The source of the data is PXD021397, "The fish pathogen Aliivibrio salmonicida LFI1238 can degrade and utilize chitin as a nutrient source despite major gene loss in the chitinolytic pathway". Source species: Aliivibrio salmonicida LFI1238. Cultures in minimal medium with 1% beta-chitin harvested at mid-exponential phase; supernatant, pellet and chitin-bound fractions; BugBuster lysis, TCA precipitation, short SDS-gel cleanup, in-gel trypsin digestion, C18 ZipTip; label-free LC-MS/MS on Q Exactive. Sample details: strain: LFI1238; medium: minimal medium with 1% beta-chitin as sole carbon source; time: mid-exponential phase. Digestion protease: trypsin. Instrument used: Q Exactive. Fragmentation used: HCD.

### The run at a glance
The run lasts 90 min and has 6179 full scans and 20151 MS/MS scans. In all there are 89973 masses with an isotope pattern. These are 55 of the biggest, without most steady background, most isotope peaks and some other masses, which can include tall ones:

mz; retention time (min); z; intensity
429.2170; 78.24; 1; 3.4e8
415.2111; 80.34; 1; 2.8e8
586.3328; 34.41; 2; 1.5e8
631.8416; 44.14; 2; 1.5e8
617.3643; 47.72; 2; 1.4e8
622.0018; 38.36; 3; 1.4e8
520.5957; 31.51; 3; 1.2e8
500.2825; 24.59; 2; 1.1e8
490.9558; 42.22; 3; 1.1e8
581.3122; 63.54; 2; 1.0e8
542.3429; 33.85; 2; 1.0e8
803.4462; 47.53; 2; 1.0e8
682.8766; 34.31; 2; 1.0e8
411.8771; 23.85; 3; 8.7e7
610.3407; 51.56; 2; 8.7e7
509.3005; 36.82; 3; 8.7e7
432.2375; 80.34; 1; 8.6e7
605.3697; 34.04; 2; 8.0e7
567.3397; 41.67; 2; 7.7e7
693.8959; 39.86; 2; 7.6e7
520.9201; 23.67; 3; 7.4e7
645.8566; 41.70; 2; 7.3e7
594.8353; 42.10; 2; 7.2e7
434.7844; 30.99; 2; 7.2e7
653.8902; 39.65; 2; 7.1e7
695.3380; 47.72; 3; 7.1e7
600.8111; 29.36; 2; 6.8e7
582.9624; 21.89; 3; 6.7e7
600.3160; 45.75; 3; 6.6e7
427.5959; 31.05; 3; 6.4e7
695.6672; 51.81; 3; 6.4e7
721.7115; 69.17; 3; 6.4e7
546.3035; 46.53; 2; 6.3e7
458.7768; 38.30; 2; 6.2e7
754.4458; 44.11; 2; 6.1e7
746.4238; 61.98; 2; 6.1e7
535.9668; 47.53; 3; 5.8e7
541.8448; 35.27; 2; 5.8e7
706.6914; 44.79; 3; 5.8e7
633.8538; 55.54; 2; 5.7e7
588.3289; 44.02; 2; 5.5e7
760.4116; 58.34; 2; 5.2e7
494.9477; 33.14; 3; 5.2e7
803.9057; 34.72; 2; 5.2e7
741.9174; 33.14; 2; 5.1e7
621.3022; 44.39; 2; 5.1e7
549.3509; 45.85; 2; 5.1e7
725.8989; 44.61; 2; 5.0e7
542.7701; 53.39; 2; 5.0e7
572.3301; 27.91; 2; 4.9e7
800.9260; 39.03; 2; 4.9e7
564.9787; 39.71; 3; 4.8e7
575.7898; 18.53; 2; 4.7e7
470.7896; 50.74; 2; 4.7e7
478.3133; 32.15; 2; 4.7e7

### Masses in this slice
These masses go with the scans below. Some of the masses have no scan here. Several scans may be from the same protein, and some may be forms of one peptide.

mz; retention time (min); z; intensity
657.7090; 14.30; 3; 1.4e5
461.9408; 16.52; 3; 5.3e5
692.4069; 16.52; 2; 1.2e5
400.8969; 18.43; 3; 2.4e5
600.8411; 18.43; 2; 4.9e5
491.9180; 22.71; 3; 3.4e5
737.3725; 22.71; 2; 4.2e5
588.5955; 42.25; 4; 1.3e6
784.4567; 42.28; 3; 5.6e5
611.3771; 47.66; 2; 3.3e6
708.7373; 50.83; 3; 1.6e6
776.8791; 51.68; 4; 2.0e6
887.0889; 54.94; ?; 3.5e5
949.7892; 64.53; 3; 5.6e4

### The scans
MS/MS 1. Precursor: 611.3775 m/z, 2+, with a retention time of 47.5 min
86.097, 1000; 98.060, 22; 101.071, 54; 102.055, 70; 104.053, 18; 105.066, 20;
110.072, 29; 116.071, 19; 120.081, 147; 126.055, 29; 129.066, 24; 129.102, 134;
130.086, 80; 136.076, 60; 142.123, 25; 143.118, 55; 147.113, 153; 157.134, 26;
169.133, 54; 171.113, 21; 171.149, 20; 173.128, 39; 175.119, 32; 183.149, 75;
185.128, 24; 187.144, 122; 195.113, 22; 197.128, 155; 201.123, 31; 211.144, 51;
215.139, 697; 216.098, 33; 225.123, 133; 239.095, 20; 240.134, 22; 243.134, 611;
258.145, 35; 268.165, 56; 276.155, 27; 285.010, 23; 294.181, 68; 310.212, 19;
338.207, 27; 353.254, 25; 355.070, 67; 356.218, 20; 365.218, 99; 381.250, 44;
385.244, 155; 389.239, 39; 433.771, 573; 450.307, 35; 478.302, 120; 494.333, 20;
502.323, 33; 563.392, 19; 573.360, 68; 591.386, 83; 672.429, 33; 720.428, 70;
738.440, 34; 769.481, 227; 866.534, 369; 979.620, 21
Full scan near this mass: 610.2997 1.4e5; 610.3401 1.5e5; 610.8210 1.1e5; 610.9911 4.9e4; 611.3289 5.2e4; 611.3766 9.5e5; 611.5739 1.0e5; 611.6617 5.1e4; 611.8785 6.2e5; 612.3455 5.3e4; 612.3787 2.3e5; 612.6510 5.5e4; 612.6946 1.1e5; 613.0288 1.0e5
Annotation:
86.10: imm(L/I)
215.14: a2
243.13: b2
433.77: y8 2+
866.53: y8
769.48: y7
197.13: PV internal
385.24: y7 2+
147.11: y1
129.10: y1-H2O
225.12: b2-H2O
478.30: PPVAI internal
365.22: PPVA internal
591.39: PPVAIL internal
130.09: y1-NH3
183.15: LP-CO internal
102.06: a1
720.43: b7
294.18: PPV internal
573.36: y5
268.17: PVA internal
143.12: VA-CO internal
169.13: PV-CO internal
211.14: LP internal
381.25: PVAI internal
389.24: y3
258.15: y2-H2O
502.32: y4
672.43: y6
276.16: y2
338.21: b3-H2O
157.13: AI-CO internal
185.13: AI internal
195.11: PP internal
979.62: y9
171.11: VA internal
494.33: PVAIL internal
356.22: b3
Possible sequences:
1) ELLPPVAILEK | 99%

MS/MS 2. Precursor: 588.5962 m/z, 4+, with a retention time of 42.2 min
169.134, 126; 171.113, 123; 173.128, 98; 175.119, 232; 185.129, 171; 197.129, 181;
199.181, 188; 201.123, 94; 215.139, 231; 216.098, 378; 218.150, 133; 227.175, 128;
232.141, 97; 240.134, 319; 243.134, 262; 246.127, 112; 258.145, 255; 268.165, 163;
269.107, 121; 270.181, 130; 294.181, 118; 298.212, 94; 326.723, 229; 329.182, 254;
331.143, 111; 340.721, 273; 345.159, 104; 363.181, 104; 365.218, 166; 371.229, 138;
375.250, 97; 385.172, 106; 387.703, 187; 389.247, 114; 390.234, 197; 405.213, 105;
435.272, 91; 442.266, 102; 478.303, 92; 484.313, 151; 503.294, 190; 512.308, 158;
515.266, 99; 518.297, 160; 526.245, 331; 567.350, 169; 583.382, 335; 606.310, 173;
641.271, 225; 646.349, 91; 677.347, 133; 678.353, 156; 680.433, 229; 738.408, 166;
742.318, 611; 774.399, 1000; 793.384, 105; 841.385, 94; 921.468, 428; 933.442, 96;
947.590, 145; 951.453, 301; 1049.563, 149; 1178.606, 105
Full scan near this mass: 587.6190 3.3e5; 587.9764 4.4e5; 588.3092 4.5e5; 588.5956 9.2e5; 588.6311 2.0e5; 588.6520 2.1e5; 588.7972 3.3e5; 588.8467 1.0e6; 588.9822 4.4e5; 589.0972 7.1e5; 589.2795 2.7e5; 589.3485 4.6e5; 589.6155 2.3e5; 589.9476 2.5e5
Annotation:
774.40: y8
921.47: y9
583.38: b5
340.72: b6 2+
680.43: b6
390.23: y4
387.70: y8 2+
606.31: y6
365.22: PPVA internal
738.41: y14 2+
268.17: PVA internal
518.30: LEKF internal
484.31: KELL internal
1049.56: y10
947.59: b9
371.23: KEL internal
677.35: y7
218.15: y2
294.18: PPV internal
389.25: b7 2+
385.17: PATD internal
405.21: EKF internal
1178.61: y11
298.21: AIL internal
201.12: y2-NH3
478.30: PPVAI internal
646.35: y12 2+
Possible sequences:
1) VKELLPPVAILEKFPATDTAAK | 99%

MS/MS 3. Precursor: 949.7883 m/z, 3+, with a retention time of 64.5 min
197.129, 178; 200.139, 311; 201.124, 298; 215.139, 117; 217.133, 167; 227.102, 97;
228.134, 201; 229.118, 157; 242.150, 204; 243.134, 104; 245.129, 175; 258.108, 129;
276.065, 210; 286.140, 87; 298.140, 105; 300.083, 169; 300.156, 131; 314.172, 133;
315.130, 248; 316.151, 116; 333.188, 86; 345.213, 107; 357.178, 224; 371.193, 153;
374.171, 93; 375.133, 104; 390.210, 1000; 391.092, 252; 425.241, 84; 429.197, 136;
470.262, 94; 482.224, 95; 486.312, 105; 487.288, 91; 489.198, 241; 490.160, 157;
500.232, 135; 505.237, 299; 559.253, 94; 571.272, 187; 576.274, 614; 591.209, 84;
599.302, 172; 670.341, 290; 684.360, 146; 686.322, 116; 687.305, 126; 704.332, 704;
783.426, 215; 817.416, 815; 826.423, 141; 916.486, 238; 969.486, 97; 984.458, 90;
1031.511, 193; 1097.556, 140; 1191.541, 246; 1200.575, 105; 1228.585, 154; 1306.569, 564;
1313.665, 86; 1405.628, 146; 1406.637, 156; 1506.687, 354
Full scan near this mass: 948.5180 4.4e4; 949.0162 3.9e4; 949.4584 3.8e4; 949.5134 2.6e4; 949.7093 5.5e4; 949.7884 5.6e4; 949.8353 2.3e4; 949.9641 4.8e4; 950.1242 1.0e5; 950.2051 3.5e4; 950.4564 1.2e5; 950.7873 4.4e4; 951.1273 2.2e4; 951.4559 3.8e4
Annotation:
390.21: y4
817.42: y8
704.33: y7
576.27: y6
1306.57: y12
1506.69: y14
505.24: y5
201.12: TV internal
670.34: b7
391.09: DC(cam)D internal
315.13: GEQ internal
1191.54: y11
916.49: y9
357.18: b4
783.43: b8
276.07: DC(cam) internal
242.15: b3
1031.51: y10
197.13: IT-H2O internal
599.30: b6
490.16: VDC(cam)D internal
229.12: DL internal
1406.64: y13 M+1
1228.59: b12
371.19: EALG internal
1405.63: y13
1097.56: b11
429.20: DLEA internal
314.17: LEA internal
300.16: LGE internal
258.11: EQ internal
687.31: y7-NH3
215.14: IT internal
686.32: y7-H2O
316.15: TVD internal
298.14: TVD-H2O internal
243.13: LE internal
375.13: VDC(cam) internal
969.49: b10
470.26: b5
559.25: y6-NH3
286.14: AVD internal
333.19: y3
Possible sequences:
1) AAVDLEALGEQMITVDC(cam)DVIQADGGTR | 99%

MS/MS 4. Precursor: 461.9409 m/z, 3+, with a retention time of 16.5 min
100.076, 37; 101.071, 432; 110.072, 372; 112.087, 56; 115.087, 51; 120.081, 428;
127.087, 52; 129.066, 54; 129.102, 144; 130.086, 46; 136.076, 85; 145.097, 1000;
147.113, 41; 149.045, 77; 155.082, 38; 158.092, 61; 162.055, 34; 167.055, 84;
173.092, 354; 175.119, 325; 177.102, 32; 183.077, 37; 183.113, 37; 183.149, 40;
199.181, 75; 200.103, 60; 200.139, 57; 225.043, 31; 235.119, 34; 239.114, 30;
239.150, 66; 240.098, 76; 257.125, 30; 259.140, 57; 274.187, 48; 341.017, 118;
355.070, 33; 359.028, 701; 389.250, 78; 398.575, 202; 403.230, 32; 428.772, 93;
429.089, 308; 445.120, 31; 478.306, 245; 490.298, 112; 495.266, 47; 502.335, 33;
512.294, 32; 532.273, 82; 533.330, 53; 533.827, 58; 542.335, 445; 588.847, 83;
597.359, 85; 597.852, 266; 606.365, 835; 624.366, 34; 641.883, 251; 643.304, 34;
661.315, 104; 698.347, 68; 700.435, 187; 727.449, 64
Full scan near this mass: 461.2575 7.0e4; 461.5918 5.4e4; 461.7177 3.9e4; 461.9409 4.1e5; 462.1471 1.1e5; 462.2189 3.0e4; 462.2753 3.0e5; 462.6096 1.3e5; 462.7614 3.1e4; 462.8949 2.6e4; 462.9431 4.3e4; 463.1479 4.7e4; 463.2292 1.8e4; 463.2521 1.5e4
Annotation:
145.10: a2
606.37: y10 2+
542.34: y9 2+
101.07: imm(Q)
173.09: b2
175.12: y1
597.85: y10-NH3 2+
641.88: y11 2+
478.31: y8 2+
700.44: y6
490.30: y4
428.77: y7 2+
597.36: y10-H2O 2+
389.25: y3
158.09: y1-NH3
200.10: AQ internal
533.83: y9-NH3 2+
259.14: y2-NH3
112.09: imm(R-NH3)
533.33: y9-H2O 2+
155.08: b2-H2O
512.29: QQVR internal
257.13: QQ internal
Possible sequences:
1) TAQQVRPITITR | 99%

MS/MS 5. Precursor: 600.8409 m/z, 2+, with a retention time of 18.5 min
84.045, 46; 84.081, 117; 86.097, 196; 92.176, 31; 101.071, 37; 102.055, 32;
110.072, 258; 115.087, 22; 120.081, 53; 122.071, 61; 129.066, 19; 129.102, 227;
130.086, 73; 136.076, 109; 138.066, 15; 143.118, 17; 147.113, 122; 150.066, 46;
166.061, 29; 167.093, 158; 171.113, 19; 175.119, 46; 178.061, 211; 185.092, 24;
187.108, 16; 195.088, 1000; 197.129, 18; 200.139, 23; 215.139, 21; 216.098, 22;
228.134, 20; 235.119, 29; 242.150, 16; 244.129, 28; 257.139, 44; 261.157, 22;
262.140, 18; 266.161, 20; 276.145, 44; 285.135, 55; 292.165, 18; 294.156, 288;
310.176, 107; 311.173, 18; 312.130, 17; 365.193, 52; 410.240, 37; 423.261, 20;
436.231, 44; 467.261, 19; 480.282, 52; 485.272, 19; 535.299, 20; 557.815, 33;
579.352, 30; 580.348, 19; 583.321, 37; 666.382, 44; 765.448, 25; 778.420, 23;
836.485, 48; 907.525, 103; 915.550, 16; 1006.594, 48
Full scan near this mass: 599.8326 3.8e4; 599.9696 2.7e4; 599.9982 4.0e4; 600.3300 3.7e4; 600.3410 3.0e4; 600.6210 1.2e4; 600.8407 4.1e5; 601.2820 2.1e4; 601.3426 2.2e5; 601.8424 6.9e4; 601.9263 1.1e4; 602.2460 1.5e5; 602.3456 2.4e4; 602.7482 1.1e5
Annotation:
195.09: b2
294.16: b3
110.07: imm(H)
129.10: y1-H2O
86.10: imm(L/I)
167.09: a2
147.11: y1
84.08: imm(K-NH3)
136.08: imm(Y)
310.18: y2
907.53: y9
130.09: y1-NH3
480.28: y4
365.19: b4
1006.59: y10
836.49: y8
666.38: y6
436.23: b5
276.15: b3-H2O
579.35: y5
244.13: SVG internal
765.45: y7
778.42: b9
535.30: b6
266.16: a3
423.26: y3
171.11: VA internal
292.17: y2-H2O
143.12: VA-CO internal
242.15: VAA internal
187.11: VS internal
Possible sequences:
1) GHVAAVSVGIYK | 99%

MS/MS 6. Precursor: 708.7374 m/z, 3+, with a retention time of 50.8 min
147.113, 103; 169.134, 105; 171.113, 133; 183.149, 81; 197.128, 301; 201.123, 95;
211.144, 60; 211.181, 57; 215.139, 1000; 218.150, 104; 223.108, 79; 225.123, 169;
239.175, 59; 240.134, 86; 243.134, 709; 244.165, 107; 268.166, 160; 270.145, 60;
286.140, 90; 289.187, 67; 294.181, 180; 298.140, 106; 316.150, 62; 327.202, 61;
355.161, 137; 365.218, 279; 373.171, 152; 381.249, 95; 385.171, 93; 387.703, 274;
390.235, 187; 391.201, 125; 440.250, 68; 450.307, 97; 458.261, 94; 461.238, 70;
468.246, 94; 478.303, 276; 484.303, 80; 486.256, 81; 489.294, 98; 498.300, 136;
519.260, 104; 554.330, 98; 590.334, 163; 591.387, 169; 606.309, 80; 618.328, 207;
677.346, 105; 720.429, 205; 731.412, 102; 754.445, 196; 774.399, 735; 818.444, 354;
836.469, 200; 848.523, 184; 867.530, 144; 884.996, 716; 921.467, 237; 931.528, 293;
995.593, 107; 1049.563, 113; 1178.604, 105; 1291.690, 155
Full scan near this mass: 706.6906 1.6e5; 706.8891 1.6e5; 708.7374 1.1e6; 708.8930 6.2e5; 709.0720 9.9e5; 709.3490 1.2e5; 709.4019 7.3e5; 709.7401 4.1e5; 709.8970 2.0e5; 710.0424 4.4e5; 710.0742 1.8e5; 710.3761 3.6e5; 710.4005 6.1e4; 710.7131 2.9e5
Relative to scan 2, this peptide measures about 227.17 Da lighter. The peaks in common include scan 2's y4, y6, y7, y8, y8 2+, y9, y10 and y11. Moved by the same mass: that scan's b9 to 720.43 (b7 here).
Annotation:
215.14: a2
774.40: y8
885.00: y17 2+
243.13: b2
197.13: PV internal
365.22: PPVA internal
478.30: PPVAI internal
387.70: y8 2+
921.47: y9
720.43: b7
836.47: y16 2+
390.24: y4
294.18: PPV internal
225.12: b2-H2O
591.39: PPVAIL internal
590.33: y17 3+
268.17: PVA internal
1291.69: y12
1049.56: y10
169.13: PV-CO internal
1178.60: y11
677.35: y7
218.15: y2
147.11: y1
201.12: y2-NH3
381.25: PVAI internal
385.17: PATD internal
183.15: LP-CO internal
606.31: y6
461.24: y9 2+
289.19: y3
270.15: PAT internal
211.14: LP internal
Possible sequences:
1) ELLPPVAILEKFPATDTAAK | 99%
Further peaks fit a co-eluting peptide: GIDSLLSIVQM(ox)PK [z=2] - b2 171.11, y2 244.17, b3 286.14, b4 373.17, y3 391.20, b5 486.26, y4 519.26, y5 618.33, y6 731.41, y7 818.44, y8 931.53

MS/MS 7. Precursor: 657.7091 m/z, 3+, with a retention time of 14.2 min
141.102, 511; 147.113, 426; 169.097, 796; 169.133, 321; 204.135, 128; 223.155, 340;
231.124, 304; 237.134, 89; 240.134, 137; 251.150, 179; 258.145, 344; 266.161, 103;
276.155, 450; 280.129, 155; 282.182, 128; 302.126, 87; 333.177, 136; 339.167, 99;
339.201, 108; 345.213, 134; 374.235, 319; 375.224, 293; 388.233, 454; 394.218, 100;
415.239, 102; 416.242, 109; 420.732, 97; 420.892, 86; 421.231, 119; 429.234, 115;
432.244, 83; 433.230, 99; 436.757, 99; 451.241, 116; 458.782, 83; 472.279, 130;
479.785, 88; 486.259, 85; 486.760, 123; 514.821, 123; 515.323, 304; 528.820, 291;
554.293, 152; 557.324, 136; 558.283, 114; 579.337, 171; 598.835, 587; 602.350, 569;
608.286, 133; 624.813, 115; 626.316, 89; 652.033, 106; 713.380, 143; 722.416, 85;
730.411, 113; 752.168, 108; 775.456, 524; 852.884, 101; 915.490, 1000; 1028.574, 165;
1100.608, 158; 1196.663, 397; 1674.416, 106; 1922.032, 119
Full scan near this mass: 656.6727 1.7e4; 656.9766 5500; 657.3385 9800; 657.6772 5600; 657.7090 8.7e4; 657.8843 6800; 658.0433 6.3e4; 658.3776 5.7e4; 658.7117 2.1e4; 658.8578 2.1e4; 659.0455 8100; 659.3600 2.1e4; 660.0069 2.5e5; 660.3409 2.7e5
Annotation: none made
Possible sequences: unknown

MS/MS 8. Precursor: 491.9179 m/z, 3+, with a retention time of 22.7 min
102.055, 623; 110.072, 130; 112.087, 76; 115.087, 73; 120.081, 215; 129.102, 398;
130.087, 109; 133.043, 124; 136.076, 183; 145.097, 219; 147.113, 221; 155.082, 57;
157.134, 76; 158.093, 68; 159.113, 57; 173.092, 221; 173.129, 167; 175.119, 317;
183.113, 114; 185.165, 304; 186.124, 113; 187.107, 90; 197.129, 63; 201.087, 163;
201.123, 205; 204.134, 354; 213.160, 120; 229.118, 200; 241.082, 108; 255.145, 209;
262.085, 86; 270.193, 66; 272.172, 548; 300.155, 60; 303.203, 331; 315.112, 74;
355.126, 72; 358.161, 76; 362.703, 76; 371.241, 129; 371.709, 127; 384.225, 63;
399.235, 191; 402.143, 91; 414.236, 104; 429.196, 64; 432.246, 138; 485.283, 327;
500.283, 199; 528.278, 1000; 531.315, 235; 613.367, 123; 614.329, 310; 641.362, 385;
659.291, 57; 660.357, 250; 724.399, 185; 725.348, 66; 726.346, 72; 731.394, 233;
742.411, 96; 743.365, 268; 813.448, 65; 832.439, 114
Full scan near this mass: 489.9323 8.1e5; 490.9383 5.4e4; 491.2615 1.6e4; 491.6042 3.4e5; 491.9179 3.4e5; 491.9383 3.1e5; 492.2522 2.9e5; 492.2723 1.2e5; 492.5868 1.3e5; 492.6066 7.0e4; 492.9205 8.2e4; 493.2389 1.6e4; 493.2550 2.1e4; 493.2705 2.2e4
Annotation:
102.06: imm(E)
272.17: y2
485.28: y4
175.12: y1
614.33: y5
185.17: a2
743.37: y6
255.15: y2-NH3
371.24: y3
133.04: imm(C(cam))
213.16: b2
186.12: y3 2+
112.09: imm(R-NH3)
358.16: VEE internal
726.35: y6-NH3
158.09: y1-NH3
Possible sequences:
1) VIC(cam)TASVEENVPR | 99%
Further peaks fit a co-eluting peptide: RIEEITAEVEVGK [z=3] - y1 147.11, y2 204.13, b2 270.19, y3 303.20, b3 399.24, y4 432.25, b4 528.28, y5 531.32, b5 641.36, y6 660.36, y7 731.39, b6 742.41, b7 813.45, y8 832.44

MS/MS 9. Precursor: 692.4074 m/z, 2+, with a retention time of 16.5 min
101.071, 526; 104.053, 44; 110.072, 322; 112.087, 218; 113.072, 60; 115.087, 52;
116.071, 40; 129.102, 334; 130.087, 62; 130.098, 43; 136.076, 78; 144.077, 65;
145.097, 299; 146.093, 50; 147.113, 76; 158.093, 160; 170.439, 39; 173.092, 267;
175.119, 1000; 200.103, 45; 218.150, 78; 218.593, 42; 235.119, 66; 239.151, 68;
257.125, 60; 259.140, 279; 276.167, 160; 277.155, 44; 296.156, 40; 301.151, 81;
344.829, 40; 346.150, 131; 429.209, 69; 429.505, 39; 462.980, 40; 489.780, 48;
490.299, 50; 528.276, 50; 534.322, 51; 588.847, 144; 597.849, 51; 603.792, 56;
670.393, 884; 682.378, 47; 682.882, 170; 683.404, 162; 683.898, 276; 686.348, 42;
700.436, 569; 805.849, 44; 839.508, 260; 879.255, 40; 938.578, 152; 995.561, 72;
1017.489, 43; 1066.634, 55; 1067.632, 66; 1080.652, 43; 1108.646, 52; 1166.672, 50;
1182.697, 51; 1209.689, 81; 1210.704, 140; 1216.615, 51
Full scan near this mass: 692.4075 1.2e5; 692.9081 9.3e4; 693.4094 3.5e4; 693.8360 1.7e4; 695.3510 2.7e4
Same neutral mass as scan 4, in a different charge state and at about the same time. Recurring here: that scan's b2, y1, y4 and y6.
Annotation:
175.12: y1
700.44: y6
101.07: imm(Q)
145.10: a2
259.14: y2-NH3
683.90: prec-NH3 2+
173.09: b2
839.51: y7-NH3
112.09: imm(R-NH3)
683.40: prec-H2O 2+
158.09: y1-NH3
276.17: y2
938.58: y8-NH3
301.15: b3
1209.69: b11
995.56: b9
429.21: b4
1067.63: y9-NH3 M+1
257.13: QQ internal
1066.63: y9-NH3
1108.65: b10
597.85: y10-NH3 2+
528.28: b5
490.30: y4
200.10: AQ internal
1080.65: a10
Possible sequences:
1) TAQQVRPITITR | 99%

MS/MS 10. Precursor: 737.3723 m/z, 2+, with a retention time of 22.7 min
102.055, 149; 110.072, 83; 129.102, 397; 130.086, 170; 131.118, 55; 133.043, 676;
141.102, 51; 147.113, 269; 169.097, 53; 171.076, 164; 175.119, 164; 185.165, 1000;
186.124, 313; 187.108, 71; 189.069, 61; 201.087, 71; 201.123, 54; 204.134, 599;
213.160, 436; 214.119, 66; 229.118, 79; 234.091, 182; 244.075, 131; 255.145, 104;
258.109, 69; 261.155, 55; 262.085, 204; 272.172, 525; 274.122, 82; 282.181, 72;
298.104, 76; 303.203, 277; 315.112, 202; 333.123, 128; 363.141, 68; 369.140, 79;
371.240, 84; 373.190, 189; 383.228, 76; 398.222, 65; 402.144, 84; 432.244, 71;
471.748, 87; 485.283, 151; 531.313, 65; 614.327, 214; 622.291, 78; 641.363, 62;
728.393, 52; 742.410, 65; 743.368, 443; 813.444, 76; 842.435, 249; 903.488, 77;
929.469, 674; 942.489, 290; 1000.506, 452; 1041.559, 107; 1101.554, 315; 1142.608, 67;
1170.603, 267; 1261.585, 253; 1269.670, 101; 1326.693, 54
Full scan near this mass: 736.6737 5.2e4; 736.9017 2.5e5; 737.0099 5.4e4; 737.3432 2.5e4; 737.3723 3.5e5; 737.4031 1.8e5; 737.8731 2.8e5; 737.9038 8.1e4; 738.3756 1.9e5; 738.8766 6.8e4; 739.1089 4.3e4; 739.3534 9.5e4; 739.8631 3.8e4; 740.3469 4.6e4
Same neutral mass as scan 8, in a different charge state and at about the same time. Recurring here: scan 8's b2, y1, y2, y3, y4, y5 and y6.
Annotation:
185.17: a2
133.04: imm(C(cam))
929.47: y8
272.17: y2
1000.51: y9
743.37: y6
213.16: b2
1101.55: y10
186.12: NV-CO internal
1261.59: y11
842.44: y7
614.33: y5
262.09: C(cam)T internal
315.11: C(cam)TA-H2O internal
373.19: b3
234.09: C(cam)T-CO internal
175.12: y1
485.28: y4
102.06: imm(E)
244.08: C(cam)T-H2O internal
333.12: C(cam)TA internal
255.15: y2-NH3
371.24: y3
274.12: IC(cam) internal
229.12: VE internal
622.29: y11-H2O 2+
187.11: SV internal
214.12: NV internal
201.12: VE-CO internal
169.10: SV-H2O internal
Possible sequences:
1) VIC(cam)TASVEENVPR | 99%
Further peaks fit a co-eluting peptide: RIEEITAEVEVGK [z=2] - y1 147.11, y2 204.13, y3 303.20, y4 432.24, y5 531.31, b5 641.36, b6 742.41, b7 813.44, b8 942.49, b9 1041.56, b10 1170.60, b11 1269.67, b12 1326.69

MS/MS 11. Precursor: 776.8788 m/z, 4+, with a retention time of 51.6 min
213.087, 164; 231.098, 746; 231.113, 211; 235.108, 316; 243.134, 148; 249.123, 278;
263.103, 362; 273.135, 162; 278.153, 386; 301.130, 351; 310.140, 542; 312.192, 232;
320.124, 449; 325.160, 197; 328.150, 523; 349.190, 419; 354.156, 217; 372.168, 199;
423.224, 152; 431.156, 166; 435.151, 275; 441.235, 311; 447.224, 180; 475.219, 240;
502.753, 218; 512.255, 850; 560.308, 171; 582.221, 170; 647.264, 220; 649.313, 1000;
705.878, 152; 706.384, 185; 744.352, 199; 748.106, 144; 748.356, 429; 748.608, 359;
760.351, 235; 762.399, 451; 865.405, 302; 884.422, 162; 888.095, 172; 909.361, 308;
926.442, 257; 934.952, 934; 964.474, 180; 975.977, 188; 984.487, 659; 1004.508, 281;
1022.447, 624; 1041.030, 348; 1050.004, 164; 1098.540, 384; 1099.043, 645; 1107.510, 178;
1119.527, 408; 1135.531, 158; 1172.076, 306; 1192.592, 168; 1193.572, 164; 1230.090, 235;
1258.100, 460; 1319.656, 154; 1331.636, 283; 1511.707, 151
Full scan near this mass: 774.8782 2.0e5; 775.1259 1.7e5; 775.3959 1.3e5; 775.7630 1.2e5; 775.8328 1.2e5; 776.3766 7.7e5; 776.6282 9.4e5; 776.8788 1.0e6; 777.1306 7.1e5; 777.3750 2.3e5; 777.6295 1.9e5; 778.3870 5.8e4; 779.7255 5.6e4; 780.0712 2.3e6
Annotation: none made
Possible sequences: not identified

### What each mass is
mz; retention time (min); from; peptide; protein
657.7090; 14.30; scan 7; no label; -
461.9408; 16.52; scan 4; TAQQVRPITITR; rph
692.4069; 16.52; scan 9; TAQQVRPITITR; rph
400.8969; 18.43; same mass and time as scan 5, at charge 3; GHVAAVSVGIYK; rph
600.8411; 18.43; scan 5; GHVAAVSVGIYK; rph
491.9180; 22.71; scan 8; VIC(cam)TASVEENVPR; rph
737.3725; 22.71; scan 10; VIC(cam)TASVEENVPR; rph
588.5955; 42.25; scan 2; VKELLPPVAILEKFPATDTAAK; aroG
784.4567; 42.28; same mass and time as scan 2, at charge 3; VKELLPPVAILEKFPATDTAAK; aroG
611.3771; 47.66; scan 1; ELLPPVAILEK; aroG
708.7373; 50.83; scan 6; ELLPPVAILEKFPATDTAAK; aroG
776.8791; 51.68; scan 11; no label; -
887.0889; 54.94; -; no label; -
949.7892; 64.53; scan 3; AAVDLEALGEQMITVDC(cam)DVIQADGGTR; rph

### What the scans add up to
- Scans 1, 2 and 6: 3 peptides of Phospho-2-dehydro-3-deoxyheptonate aldolase (aroG, B6ER72). These scans cover residues 12-33 of its 350 residues.
- Scans 3, 4, 5, 8, 9 and 10: 4 peptides of Ribonuclease PH (rph, B6EPI9). These scans cover residues 7-18, 37-49, 100-126 and 157-168 of its 238 residues.